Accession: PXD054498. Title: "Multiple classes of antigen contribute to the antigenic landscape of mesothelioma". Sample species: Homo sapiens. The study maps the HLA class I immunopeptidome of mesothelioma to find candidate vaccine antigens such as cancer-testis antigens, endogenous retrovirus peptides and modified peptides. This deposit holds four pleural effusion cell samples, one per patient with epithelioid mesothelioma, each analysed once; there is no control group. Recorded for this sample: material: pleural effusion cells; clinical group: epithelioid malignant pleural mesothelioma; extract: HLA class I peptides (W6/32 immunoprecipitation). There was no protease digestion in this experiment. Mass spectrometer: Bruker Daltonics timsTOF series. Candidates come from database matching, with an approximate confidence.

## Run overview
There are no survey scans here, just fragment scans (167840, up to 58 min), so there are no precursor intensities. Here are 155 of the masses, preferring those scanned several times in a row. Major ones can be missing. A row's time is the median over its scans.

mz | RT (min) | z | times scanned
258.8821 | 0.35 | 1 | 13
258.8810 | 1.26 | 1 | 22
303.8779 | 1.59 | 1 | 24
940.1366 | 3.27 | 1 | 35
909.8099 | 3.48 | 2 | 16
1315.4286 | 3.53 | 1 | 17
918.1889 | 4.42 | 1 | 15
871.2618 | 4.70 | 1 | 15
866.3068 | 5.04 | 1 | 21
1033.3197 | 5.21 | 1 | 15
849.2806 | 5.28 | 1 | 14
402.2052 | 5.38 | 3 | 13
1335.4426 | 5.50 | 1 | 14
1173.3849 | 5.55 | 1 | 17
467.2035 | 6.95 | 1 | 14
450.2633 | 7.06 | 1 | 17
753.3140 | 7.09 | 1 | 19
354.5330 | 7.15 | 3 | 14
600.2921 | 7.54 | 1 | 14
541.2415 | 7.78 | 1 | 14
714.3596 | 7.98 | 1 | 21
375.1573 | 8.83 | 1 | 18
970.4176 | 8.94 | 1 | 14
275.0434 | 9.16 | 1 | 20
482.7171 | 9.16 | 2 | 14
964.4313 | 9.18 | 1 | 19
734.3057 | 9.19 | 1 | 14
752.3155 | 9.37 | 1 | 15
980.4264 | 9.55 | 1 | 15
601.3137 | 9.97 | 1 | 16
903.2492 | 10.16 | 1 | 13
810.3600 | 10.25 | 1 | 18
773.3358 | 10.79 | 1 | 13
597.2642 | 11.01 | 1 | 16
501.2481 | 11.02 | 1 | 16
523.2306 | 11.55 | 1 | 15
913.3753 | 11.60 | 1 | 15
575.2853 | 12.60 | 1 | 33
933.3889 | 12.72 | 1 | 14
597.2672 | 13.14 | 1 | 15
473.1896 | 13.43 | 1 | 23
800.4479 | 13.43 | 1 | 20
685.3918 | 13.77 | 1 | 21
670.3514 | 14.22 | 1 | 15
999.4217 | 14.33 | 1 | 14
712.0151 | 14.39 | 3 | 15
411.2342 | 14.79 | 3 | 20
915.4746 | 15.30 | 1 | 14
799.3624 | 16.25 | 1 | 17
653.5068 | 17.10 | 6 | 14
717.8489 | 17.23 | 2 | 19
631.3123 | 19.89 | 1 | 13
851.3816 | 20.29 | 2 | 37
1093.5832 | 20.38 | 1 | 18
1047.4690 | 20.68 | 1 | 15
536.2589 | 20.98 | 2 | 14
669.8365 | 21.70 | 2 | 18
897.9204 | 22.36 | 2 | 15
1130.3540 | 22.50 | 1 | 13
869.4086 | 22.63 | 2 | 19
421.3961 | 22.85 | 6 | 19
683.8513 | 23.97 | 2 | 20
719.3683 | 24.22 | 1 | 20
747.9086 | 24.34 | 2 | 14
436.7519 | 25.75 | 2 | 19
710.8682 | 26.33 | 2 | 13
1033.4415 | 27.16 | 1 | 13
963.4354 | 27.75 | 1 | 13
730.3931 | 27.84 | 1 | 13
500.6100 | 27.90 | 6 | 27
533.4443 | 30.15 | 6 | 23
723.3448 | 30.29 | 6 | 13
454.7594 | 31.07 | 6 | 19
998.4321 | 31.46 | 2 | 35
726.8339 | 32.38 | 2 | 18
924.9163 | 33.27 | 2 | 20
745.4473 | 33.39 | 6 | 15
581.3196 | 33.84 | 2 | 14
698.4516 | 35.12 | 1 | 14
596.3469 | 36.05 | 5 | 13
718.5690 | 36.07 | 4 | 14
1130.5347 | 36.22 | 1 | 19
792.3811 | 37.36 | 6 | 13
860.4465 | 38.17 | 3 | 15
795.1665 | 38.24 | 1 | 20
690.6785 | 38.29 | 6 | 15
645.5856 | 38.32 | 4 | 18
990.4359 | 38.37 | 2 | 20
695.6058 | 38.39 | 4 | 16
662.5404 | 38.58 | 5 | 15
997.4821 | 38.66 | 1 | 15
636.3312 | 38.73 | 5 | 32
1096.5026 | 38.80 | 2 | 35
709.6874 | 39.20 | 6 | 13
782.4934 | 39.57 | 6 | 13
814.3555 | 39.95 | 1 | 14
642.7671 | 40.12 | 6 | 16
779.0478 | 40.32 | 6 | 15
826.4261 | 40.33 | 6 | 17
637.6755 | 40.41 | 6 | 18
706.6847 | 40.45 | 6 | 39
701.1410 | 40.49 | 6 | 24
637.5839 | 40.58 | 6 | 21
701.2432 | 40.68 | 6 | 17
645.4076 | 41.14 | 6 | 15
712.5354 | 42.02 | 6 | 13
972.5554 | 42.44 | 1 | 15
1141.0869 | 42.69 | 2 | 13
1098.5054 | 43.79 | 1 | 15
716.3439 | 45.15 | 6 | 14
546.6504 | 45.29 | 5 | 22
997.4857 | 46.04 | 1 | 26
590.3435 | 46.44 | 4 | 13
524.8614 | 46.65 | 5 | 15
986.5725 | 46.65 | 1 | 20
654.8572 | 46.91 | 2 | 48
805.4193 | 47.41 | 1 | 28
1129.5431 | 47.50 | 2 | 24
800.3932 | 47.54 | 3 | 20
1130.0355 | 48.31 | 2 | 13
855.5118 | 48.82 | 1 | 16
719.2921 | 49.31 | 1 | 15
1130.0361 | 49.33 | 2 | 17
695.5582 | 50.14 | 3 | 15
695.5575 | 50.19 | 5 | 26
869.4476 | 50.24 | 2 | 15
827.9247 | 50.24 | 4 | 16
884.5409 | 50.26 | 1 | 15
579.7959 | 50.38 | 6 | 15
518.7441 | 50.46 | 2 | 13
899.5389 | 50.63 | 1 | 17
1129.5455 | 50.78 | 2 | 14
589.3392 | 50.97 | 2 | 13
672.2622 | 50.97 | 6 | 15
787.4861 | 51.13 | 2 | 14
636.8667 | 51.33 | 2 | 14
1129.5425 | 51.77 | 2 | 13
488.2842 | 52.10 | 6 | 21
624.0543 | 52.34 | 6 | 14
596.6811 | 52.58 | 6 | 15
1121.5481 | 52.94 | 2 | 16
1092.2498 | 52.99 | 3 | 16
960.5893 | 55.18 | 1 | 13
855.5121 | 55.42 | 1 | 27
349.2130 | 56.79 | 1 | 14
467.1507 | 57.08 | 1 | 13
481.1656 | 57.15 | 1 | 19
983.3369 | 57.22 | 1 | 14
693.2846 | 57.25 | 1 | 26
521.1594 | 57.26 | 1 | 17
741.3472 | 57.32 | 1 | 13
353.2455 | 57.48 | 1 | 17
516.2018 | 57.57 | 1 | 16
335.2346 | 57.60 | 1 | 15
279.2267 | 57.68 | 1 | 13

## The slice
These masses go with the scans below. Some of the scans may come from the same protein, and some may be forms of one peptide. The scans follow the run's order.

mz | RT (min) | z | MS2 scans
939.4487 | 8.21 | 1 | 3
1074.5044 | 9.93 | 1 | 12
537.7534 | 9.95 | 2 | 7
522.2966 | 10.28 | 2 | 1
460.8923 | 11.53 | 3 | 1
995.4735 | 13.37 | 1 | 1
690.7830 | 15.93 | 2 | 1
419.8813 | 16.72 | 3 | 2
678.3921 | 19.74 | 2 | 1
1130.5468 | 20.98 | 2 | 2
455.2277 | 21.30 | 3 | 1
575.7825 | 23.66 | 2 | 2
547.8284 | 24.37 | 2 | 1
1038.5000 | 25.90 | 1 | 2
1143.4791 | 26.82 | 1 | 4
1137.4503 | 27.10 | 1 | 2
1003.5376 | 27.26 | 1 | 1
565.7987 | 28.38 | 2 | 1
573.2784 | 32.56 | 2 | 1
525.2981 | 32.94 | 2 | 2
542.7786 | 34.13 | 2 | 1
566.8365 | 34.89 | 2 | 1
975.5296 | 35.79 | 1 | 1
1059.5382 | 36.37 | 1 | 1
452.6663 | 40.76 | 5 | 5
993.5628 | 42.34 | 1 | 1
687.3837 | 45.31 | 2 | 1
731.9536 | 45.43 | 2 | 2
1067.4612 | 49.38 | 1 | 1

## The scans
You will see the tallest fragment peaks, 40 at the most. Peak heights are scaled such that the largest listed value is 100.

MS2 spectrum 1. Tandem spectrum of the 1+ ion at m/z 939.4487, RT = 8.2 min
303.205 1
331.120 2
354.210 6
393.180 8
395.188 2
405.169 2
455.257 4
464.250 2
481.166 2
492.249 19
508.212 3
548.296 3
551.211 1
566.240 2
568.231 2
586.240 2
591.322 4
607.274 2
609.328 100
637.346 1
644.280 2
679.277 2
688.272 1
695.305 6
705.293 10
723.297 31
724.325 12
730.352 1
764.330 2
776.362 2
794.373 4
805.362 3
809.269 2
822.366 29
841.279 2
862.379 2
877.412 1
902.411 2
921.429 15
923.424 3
Matches:
* SQDPGTHVV | high, 99%
Annotation:
331.120,b3
354.210,y3
393.180,internal-PGTH
455.257,y4
492.249,internal-PGTHV
568.231,b6-H2O
586.240,b6
591.322,y6-H2O
609.328,y6
695.305,a7
705.293,b7-H2O
723.297,b7
794.373,a8
822.366,b8
921.429,p-H2O

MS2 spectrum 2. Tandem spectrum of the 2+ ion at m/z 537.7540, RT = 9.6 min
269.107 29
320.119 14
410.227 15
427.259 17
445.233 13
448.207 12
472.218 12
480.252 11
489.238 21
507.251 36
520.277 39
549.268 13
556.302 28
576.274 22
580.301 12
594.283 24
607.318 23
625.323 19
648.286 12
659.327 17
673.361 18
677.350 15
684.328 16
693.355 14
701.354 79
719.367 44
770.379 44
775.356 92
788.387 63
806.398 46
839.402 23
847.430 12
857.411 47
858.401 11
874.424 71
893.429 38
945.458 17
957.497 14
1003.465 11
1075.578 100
Matches:
* EAVKQYSSY | high, 99%
Annotation:
427.259,internal-AVKQ
507.251,internal-KQYS
556.302,b5
701.354,b6-H2O
719.367,b6
775.356,y6
788.387,b7-H2O
806.398,b7
874.424,y7
893.429,b8
945.458,y8

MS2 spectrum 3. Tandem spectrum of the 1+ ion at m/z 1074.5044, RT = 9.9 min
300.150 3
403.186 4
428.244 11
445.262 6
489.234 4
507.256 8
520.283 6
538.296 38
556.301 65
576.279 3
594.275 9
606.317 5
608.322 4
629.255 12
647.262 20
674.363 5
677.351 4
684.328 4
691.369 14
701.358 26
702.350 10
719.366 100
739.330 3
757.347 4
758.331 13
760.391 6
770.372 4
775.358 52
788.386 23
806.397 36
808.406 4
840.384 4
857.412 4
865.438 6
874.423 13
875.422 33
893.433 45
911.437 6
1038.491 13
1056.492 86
Same neutral mass as scan 2, in a different charge state and at about the same time. Recurring here: scan 2's b5, b6, b7, b8, y6 and y7.
Matches:
* EAVKQYSSY | high, 99%
Annotation:
300.150,b3
428.244,b4
507.256,internal-KQYS
538.296,b5-H2O
556.301,b5
629.255,y5-H2O
647.262,y5
691.369,a6
701.358,b6-H2O
702.350,b6-NH3
719.366,b6
757.347,y6-H2O
758.331,y6-NH3
775.358,y6
788.386,b7-H2O
806.397,b7
857.412,y7-NH3
865.438,a8
874.423,y7
875.422,b8-H2O
893.433,b8
1056.492,p-H2O

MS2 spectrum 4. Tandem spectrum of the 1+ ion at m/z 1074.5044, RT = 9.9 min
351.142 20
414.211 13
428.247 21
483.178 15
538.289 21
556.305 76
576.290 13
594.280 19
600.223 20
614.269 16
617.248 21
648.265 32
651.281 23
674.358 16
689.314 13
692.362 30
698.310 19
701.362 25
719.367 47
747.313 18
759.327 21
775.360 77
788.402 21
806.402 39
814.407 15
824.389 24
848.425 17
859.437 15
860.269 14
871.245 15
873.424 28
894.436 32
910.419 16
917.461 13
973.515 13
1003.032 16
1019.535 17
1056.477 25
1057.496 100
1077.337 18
Same precursor as scan 3 and at about the same time. The peaks in common include scan 3's b4, b5, b6, b7 and y6.
Matches:
* EAVKQYSSY | high, 99%
Annotation:
428.247,b4
538.289,b5-H2O
556.305,b5
701.362,b6-H2O
719.367,b6
775.360,y6
806.402,b7

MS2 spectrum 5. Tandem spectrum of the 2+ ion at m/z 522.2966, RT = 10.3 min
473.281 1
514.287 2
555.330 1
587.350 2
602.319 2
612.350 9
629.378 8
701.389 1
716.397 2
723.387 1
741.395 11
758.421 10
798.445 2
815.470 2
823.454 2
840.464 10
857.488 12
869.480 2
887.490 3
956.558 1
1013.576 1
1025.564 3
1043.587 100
Matches:
* SVVEGGLRAR | high, 99%
Annotation:
555.330,y5-NH3
612.350,y6-NH3
629.378,y6
741.395,y7-NH3
758.421,y7
798.445,b8
840.464,y8-NH3
857.488,y8
869.480,b9
956.558,y9
1043.587,p

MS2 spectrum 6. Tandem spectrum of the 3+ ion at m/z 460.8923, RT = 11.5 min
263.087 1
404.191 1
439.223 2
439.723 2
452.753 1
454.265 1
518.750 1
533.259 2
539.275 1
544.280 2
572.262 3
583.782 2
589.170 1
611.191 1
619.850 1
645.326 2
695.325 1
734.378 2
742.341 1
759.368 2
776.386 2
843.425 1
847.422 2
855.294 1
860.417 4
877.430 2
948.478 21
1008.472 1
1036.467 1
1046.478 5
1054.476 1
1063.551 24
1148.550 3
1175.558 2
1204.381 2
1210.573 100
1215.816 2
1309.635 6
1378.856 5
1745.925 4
Matches:
* AVFDATNTTRER | fairly high, 90%
Annotation:
404.191,y10^3
439.223,y7^2
539.275,b10^2
544.280,y4-NH3
645.326,y5-NH3
759.368,y6-NH3
776.386,y6
860.417,y7-NH3
877.430,y7
948.478,y8
1046.478,y9-NH3
1210.573,y10
1309.635,y11

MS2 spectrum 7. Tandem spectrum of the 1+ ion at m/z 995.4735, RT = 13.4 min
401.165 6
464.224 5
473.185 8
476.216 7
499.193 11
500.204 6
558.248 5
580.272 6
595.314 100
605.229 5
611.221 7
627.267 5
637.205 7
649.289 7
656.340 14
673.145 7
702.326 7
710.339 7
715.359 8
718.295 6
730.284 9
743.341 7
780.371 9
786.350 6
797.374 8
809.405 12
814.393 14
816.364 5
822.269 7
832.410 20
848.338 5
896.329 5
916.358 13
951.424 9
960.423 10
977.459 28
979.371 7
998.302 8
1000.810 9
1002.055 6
Matches:
* GEVDVRSAY | high, 99%
Annotation:
401.165,b4
595.314,y5
656.340,b6
710.339,y6
715.359,a7
743.341,b7
797.374,b8-NH3
809.405,y7
814.393,b8
977.459,p-H2O

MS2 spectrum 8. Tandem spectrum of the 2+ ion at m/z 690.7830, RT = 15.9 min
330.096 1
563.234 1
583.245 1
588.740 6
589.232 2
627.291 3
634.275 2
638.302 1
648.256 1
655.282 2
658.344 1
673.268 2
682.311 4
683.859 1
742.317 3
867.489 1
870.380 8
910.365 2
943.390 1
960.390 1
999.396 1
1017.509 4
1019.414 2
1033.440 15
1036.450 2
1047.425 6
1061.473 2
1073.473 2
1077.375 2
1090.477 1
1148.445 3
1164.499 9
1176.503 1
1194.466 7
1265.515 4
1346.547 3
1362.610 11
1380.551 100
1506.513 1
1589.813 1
Matches:
* DTMYQDRHEW | high, 99%
Annotation:
588.740,b9^2
589.232,b9^2 isotope
627.291,y4
742.317,y5
870.380,y6
910.365,b7
1033.440,y7
1047.425,b8
1164.499,y8
1176.503,b9
1265.515,y9
1380.551,p

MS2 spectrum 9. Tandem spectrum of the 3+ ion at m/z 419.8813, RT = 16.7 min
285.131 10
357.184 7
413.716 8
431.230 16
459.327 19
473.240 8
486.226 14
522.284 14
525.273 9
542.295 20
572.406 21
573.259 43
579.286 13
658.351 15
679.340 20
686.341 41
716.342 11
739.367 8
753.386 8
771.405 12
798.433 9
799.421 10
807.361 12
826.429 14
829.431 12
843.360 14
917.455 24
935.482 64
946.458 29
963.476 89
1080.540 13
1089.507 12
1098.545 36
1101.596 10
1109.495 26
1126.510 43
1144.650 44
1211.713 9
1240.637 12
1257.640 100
Matches:
* QREKHFHYL | medium, 80%
Annotation:
413.716,b6^2
473.240,b7-H2O^2
525.273,b4-NH3
542.295,b4
579.286,y4
679.340,b5
716.342,y5
798.433,a6
826.429,b6
935.482,a7
946.458,b7-NH3
963.476,b7
1098.545,a8
1109.495,b8-NH3
1126.510,b8
1257.640,p

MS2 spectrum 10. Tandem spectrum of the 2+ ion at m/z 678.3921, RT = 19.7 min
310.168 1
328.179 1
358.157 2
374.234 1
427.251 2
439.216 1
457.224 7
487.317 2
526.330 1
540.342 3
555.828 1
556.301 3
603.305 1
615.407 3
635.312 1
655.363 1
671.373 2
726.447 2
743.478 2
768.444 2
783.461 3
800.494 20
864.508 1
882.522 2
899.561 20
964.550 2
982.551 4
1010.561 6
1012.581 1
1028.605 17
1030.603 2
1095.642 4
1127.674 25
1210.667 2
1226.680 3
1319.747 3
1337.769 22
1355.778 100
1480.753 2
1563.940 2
Matches:
* EVVEVGQKLINK | high, 99%
Annotation:
310.168,b3-H2O
328.179,b3
374.234,y3
427.251,internal-VVEV
439.216,b4-H2O
457.224,b4
487.317,y4
555.828,y10-NH3^2
556.301,b5
615.407,y5
726.447,y6-NH3
743.478,y6
783.461,y7-NH3
800.494,y7
882.522,y8-NH3
899.561,y8
964.550,b9-H2O
982.551,b9
1010.561,y9-H2O
1028.605,y9
1095.642,b10
1127.674,y10
1355.778,p

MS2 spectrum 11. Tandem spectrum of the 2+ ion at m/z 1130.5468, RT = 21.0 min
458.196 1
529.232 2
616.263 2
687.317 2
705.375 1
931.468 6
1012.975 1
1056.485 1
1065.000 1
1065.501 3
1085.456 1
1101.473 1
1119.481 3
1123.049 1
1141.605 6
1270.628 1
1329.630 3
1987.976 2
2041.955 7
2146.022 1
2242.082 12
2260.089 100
Matches:
* NSAANASATTTEPLPEKTQESL | high, 99%
Annotation:
458.196,b5
529.232,b6
616.263,b7
705.375,y6
931.468,y8
1012.975,b20-NH3^2
1056.485,b21-NH3^2
1065.000,b21^2
1065.501,b21^2 isotope
1101.473,b12-H2O
1119.481,b12
1141.605,y10
1270.628,y11
1329.630,b14
1987.976,y19
2041.955,b20
2146.022,y21
2260.089,p

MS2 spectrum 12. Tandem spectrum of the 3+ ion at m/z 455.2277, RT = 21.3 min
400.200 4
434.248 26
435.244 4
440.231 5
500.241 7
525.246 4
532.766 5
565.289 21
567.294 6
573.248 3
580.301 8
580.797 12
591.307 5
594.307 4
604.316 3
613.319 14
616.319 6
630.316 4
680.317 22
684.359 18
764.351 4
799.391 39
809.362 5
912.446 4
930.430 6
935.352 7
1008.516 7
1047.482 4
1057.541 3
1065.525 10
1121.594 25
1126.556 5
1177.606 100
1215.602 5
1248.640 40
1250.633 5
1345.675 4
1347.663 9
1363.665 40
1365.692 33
Matches:
* DALRVEDMMKR | high, 99%
Annotation:
400.200,b7^2
434.248,y3
435.244,y3 isotope
500.241,internal-RVED
532.766,y8^2
565.289,y4
580.301,y9-H2O^2
580.797,y9-NH3^2
616.319,y10-NH3^2
680.317,y5
684.359,b6
799.391,b7
809.362,y6
930.430,b8
1047.482,y8-NH3
1177.606,y9
1248.640,y10
1363.665,p

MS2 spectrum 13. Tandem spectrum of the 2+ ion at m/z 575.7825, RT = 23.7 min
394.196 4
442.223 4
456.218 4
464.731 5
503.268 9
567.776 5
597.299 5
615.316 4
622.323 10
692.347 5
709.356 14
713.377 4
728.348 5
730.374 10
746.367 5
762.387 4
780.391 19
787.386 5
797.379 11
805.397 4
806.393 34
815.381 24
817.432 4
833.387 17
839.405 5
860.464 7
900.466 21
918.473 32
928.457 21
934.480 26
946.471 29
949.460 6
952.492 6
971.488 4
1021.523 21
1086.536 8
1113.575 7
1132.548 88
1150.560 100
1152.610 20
Matches:
* ESKNRMSLW | high, 99%
Annotation:
464.731,b8-H2O^2
597.299,b5-H2O
615.316,b5
692.347,y5
728.348,b6-H2O
746.367,b6
805.397,a7
806.393,y6
815.381,b7-H2O
833.387,b7
918.473,a8
928.457,b8-H2O
934.480,y7
946.471,b8
1021.523,y8
1150.560,p

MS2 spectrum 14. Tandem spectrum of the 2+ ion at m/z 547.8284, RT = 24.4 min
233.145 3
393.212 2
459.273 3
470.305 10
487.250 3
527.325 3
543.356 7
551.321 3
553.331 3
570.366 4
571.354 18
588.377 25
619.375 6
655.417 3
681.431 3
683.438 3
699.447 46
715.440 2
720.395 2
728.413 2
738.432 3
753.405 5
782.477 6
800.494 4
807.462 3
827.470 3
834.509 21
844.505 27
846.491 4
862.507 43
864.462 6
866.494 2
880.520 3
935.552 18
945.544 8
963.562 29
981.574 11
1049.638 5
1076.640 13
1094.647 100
Matches:
* SRILTKYTL | high, 99%
Annotation:
233.145,y2
393.212,internal-TKY
470.305,b4
543.356,a5
553.331,b5-H2O
571.354,b5
681.431,b6-H2O
699.447,b6
738.432,y6
834.509,a7
844.505,b7-H2O
862.507,b7
935.552,a8
945.544,b8-H2O
963.562,b8
1094.647,p

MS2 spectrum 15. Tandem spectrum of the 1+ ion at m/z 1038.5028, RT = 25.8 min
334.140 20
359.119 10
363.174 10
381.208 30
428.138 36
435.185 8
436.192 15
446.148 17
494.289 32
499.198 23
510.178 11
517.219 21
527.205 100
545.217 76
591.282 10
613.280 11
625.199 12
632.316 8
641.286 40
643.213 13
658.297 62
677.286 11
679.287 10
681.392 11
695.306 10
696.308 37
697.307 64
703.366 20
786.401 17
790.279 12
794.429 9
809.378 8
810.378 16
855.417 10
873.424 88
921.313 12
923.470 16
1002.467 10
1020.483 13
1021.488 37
Matches:
* DENSVIKSF | high, 99%
Annotation:
359.119,b3
381.208,y3
428.138,b4-H2O
446.148,b4
494.289,y4
517.219,a5
527.205,b5-H2O
545.217,b5
641.286,b6-NH3
658.297,b6
786.401,b7
794.429,y7
855.417,b8-H2O
873.424,b8
923.470,y8
1020.483,p-H2O
1021.488,p-NH3

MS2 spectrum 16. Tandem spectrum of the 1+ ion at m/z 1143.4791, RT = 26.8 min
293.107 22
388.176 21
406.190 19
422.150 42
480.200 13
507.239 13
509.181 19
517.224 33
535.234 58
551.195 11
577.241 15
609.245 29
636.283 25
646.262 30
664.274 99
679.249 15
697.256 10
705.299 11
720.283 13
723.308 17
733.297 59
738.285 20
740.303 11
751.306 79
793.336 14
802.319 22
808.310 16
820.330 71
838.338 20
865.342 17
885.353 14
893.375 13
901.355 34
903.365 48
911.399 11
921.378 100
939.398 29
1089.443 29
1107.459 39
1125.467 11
Matches:
* EIYEESSTW | high, 99%
Annotation:
293.107,internal-YE
406.190,b3
422.150,internal-YEE
480.200,y4
507.239,a4
509.181,internal-YEES
517.224,b4-H2O
535.234,b4
609.245,y5
636.283,a5
646.262,b5-H2O
664.274,b5
720.283,y6-H2O
723.308,a6
733.297,b6-H2O
738.285,y6
751.306,b6
820.330,b7-H2O
838.338,b7
901.355,y7
921.378,b8-H2O
1125.467,p-H2O

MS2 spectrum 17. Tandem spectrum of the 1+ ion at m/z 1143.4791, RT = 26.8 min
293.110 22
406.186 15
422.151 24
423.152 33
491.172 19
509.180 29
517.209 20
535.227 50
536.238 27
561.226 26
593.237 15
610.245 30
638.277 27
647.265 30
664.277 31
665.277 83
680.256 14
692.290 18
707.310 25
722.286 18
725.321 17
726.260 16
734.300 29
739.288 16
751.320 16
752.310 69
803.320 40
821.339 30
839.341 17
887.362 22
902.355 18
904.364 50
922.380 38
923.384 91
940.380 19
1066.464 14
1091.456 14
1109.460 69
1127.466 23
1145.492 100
The same precursor as scan 16 and at about the same time. Recurring here: scan 16's b3, b4, b5 and b6.
Matches:
* EIYEESSTW | fairly high, 90%
Annotation:
406.186,b3
517.209,b4-H2O
535.227,b4
536.238,b4 isotope
664.277,b5
751.320,b6

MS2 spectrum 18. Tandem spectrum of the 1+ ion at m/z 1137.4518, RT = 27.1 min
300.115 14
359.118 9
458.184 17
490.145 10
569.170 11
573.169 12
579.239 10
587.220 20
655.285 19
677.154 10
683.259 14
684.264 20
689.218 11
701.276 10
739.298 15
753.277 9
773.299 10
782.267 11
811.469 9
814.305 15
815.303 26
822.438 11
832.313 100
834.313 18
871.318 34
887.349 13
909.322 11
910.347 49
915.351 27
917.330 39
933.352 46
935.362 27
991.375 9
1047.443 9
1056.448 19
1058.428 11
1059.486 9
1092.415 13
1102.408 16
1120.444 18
Matches:
* EVDGGENMTW | high, 99%
Annotation:
359.118,internal-DGGE
458.184,b5
587.220,b6
683.259,b7-H2O
684.264,b7-NH3
701.276,b7
814.305,b8-H2O
815.303,b8-NH3
832.313,b8
909.322,y8
915.351,b9-H2O
933.352,b9
991.375,y9-NH3
1120.444,p-NH3

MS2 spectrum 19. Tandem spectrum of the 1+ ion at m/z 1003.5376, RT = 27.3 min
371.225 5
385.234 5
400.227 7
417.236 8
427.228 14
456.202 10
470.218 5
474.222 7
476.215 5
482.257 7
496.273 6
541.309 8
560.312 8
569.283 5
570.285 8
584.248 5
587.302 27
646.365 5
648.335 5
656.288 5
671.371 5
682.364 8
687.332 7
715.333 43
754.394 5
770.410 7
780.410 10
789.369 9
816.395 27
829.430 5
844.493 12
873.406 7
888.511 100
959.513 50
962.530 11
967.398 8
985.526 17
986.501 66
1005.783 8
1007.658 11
Matches:
* DTVTGLLER | fairly high, 90%
* DTEKIIRE | very low, 5%
Annotation, taking the likeliest candidate:
371.225,internal-VTGL
456.202,b5-H2O
474.222,b5
569.283,b6-H2O
587.302,b6
671.371,y6-NH3
829.430,b8
888.511,y8
985.526,p-H2O
986.501,p-NH3

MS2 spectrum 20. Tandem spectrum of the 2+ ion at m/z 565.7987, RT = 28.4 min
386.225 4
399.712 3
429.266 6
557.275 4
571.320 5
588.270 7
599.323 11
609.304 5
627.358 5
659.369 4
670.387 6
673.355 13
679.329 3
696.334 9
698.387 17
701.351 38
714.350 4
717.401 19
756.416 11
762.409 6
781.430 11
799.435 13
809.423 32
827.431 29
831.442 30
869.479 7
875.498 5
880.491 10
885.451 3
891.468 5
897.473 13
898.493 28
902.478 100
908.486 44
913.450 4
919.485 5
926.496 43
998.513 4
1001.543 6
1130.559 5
Matches:
* EVANGRSLVW | high, 99%
Annotation:
557.275,p-NH3^2
609.304,b6-H2O
696.334,b7-H2O
714.350,b7
717.401,y6
799.435,a8
809.423,b8-H2O
827.431,b8
831.442,y7
885.451,y8-NH3
898.493,a9
902.478,y8
908.486,b9-H2O
926.496,b9
1001.543,y9

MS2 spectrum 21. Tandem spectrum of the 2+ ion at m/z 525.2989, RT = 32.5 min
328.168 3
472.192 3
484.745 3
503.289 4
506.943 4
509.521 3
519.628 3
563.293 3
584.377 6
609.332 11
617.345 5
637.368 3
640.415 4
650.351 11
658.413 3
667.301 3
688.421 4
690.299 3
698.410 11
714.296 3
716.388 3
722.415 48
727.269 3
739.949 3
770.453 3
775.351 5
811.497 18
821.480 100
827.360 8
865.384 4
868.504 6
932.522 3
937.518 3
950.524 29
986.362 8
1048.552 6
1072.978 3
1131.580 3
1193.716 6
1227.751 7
Matches:
* VEVLRTLGY | high, 99%
Annotation:
609.332,y5
698.410,b6
722.415,y6
811.497,b7
821.480,y7
932.522,y8-H2O
950.524,y8

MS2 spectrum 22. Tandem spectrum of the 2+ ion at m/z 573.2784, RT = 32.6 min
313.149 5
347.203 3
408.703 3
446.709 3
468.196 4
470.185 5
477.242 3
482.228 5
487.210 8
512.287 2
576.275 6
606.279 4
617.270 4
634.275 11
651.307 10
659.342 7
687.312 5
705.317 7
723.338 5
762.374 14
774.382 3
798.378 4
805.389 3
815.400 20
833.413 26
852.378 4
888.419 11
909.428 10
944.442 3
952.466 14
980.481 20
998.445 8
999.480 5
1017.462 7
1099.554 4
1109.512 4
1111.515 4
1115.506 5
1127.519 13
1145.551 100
Matches:
* KENDFKAFF | high, 99%
Annotation:
313.149,y2
347.203,internal-FKA
408.703,b7-NH3^2
470.185,b4-NH3
482.228,b8-NH3^2
487.210,b4
512.287,y4
606.279,a5
634.275,b5
659.342,y5
762.374,b6
774.382,y6
815.400,b7-H2O
833.413,b7
888.419,y7
980.481,b8
1017.462,y8
1145.551,p

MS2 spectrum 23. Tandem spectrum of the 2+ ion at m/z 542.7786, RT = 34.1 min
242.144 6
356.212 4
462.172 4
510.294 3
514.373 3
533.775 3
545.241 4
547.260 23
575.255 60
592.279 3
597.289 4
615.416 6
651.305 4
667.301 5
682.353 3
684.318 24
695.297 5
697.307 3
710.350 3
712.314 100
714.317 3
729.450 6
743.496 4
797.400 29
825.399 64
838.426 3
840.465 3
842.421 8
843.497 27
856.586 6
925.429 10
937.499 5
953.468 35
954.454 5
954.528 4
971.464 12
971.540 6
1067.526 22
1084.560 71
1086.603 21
Matches:
* DRCSIHLQL | high, 99%
Annotation:
242.144,y2-H2O
356.212,y3-NH3
462.172,b4
510.294,y4
533.775,p-H2O^2
547.260,a5
575.255,b5
684.318,a6
695.297,b6-NH3
712.314,b6
797.400,a7
825.399,b7
1084.560,p

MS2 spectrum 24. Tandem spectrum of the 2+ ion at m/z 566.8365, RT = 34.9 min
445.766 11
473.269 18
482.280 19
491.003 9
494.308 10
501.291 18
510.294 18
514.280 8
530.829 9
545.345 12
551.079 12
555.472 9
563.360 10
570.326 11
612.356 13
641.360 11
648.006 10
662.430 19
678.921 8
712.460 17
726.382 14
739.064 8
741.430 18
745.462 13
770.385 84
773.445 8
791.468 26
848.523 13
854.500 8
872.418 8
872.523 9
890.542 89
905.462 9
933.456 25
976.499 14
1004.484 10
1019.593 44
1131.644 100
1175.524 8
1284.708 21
Matches:
* IEVEVRKFL | high, 99%
Annotation:
445.766,y7^2
501.291,b8^2
510.294,y8^2
545.345,y4-H2O
563.360,y4
662.430,y5
773.445,y6-H2O
791.468,y6
854.500,b7
872.523,y7-H2O
890.542,y7
1019.593,y8

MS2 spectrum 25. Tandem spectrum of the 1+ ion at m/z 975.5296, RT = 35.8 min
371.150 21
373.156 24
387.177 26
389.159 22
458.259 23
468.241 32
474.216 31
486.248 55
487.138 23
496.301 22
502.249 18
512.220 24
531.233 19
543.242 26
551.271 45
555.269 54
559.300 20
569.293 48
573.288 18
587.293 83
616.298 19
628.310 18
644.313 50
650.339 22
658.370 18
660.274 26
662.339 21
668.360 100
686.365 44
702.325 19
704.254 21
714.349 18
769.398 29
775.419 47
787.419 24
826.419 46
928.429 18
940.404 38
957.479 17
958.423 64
Matches:
* TVIGDTVTGL | high, 99%
Annotation:
458.259,a5
468.241,b5-H2O
486.248,b5
559.300,a6
569.293,b6-H2O
587.293,b6
644.313,y7-H2O
658.370,a7
662.339,y7
668.360,b7-H2O
686.365,b7
769.398,b8-H2O
775.419,y8
787.419,b8
826.419,b9-H2O

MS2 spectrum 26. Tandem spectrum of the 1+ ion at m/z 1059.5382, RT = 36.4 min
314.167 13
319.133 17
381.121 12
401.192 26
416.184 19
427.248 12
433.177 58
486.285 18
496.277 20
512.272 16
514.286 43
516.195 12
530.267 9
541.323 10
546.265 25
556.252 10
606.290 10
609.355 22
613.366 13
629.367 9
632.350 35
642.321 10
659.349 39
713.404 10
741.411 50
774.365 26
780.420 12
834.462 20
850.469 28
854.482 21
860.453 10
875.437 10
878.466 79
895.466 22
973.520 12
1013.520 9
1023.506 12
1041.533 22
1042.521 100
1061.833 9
Matches:
* SVVDLINHY | high, 99%
Annotation:
314.167,internal-VVD
319.133,y2
401.192,b4
427.248,internal-VVDL
433.177,y3
486.285,a5
496.277,b5-H2O
514.286,b5
546.265,y4
609.355,b6-H2O
642.321,y5-NH3
659.349,y5
713.404,a7
741.411,b7
774.365,y6
850.469,a8
860.453,b8-H2O
878.466,b8
1041.533,p-H2O
1042.521,p-NH3

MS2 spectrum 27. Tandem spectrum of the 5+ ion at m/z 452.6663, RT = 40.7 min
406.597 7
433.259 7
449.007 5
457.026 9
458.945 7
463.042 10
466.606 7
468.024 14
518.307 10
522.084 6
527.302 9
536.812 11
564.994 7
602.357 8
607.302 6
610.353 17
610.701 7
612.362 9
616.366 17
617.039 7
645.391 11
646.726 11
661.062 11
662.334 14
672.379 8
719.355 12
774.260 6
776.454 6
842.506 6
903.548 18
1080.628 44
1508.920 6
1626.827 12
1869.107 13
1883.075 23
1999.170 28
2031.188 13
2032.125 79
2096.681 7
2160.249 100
Matches: not identified

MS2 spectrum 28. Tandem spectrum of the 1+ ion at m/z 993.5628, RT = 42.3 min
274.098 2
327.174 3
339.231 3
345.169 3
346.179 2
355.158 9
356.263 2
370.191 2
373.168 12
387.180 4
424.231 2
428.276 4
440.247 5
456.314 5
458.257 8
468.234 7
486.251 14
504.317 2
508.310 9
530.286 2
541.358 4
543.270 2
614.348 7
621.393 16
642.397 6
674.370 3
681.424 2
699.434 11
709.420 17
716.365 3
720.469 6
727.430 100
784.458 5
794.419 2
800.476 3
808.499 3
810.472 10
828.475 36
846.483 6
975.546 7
Matches:
* GESVLKLTF | high, 99%
Annotation:
274.098,b3
345.169,a4
355.158,b4-H2O
373.168,b4
456.314,internal-LKLT
458.257,a5
468.234,b5-H2O
486.251,b5
508.310,y4
614.348,b6
621.393,y5
699.434,a7
709.420,b7-H2O
720.469,y6
727.430,b7
800.476,a8
810.472,b8-H2O
828.475,b8
975.546,p-H2O

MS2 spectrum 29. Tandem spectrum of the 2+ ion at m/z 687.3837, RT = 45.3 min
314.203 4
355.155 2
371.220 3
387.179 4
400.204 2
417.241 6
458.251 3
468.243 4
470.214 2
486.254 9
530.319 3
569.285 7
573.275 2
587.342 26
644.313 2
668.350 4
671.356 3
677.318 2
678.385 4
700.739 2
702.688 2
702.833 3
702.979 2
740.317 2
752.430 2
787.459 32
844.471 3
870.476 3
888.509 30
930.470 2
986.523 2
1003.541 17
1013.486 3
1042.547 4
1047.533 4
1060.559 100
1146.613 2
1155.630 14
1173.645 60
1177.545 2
Compared with scan 25, the neutral mass is about 398.23 Da heavier. Recurring here: scan 25's b5. Shifted by that mass: scan 25's y7 to 1060.559 (y10 here), y8 to 1173.645 (y11 here).
Matches:
* TVIGDTVTGLLER | high, 99%
Annotation:
314.203,b3
371.220,b4
387.179,internal-IGDT
400.204,y3-NH3
417.241,y3
458.251,a5
468.243,b5-H2O
486.254,b5
530.319,y4
569.285,b6-H2O
587.342,y5
668.350,b7-H2O
671.356,y6-NH3
678.385,p-H2O^2
787.459,y7
870.476,y8-H2O
888.509,y8
986.523,y9-NH3
1003.541,y9
1042.547,y10-H2O
1060.559,y10
1155.630,y11-H2O
1173.645,y11

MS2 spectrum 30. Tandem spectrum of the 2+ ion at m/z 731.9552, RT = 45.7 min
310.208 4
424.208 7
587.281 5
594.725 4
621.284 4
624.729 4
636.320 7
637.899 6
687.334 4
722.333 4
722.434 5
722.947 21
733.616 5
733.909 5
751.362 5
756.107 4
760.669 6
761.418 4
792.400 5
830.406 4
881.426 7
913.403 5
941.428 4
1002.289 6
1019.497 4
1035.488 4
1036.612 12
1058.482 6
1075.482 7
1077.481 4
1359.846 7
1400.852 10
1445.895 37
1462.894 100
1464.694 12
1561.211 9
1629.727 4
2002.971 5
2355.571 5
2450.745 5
Matches: no peptide assigned

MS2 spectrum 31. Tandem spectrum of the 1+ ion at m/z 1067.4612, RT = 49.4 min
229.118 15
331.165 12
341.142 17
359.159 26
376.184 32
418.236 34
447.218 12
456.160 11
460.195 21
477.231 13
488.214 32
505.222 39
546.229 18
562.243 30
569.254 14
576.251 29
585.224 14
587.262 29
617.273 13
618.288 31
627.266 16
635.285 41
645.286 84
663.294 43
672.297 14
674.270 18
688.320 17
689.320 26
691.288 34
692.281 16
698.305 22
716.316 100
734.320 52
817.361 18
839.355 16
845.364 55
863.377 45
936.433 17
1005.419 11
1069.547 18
Matches:
* DLFEGTAEW | high, 99%
Annotation:
229.118,b2
359.159,internal-EGTA
376.184,b3
447.218,internal-LFEG
477.231,a4
488.214,y4-H2O
505.222,b4
562.243,b5
645.286,b6-H2O
663.294,b6
674.270,y6-H2O
692.281,y6
716.316,b7-H2O
734.320,b7
839.355,y7
845.364,b8-H2O
863.377,b8

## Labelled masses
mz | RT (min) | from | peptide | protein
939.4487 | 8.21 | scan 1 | SQDPGTHVV | NOL11
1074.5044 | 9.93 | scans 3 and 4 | EAVKQYSSY | PFKFB3
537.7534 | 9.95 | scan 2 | EAVKQYSSY | PFKFB3
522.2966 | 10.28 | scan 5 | SVVEGGLRAR | SKIC2
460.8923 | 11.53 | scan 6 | AVFDATNTTRER | PFKFB3 (or a close relative)
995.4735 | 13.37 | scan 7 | GEVDVRSAY | FNTB
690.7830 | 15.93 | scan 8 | DTMYQDRHEW | CARD11
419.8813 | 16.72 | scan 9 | QREKHFHYL (uncertain) | FNTB, if the peptide is right
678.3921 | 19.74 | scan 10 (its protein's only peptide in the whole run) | EVVEVGQKLINK | SLK (rests on one peptide)
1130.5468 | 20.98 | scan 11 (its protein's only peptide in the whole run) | NSAANASATTTEPLPEKTQESL | TPD52 (rests on one peptide)
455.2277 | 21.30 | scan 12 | DALRVEDMMKR | SKIC2
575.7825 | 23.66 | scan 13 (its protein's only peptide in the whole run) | ESKNRMSLW | ARHGAP28 (rests on one peptide)
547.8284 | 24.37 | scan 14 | SRILTKYTL | NOL11
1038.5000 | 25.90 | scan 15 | DENSVIKSF | NOL11
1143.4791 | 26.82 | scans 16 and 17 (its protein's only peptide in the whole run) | EIYEESSTW | MOCS2 (rests on one peptide)
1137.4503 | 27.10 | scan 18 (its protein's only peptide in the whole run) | EVDGGENMTW | SLC4A2 (rests on one peptide)
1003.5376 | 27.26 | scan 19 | DTVTGLLER | NOL11
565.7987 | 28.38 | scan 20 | EVANGRSLVW | TSEN34
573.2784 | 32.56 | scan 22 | KENDFKAFF | PFKFB3
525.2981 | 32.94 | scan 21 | VEVLRTLGY | SKIC2
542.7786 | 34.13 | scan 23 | DRCSIHLQL | VARS1
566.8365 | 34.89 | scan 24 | IEVEVRKFL | NOL11
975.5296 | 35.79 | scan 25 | TVIGDTVTGL | NOL11
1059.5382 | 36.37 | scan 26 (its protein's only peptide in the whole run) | SVVDLINHY | PIK3R2 (rests on one peptide)
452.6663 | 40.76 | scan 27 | not assigned | -
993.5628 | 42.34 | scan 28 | GESVLKLTF | HBP1
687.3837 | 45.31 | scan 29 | TVIGDTVTGLLER | NOL11
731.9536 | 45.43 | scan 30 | not assigned | -
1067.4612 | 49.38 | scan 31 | DLFEGTAEW | FNTB

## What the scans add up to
- Scans 1, 14, 15, 19, 24, 25 and 29: 7 peptides of Nucleolar protein 11 (NOL11, Q9H8H0). These scans cover residues 186-194, 199-207, 348-356, 413-421 and 431-443 of its 719 residues.
- Scans 2, 3, 4, 6 and 22: 3 peptides of 6-phosphofructo-2-kinase/fructose-2,6-bisphosphatase 3 (PFKFB3, Q16875). These scans cover residues 77-85, 122-133 and 142-150 of its 520 residues. 1 of the peptides could also come from a close relative.
- Scans 5, 12 and 21: 3 peptides of Superkiller complex protein 2 (SKIC2, Q15477). These scans cover residues 758-768, 994-1003 and 1059-1067 of its 1246 residues.
- Scans 7 and 31: 2 peptides of Protein farnesyltransferase subunit beta (FNTB, P49356). These scans cover residues 197-205 and 220-228 of its 437 residues. Scan 9 may belong here too.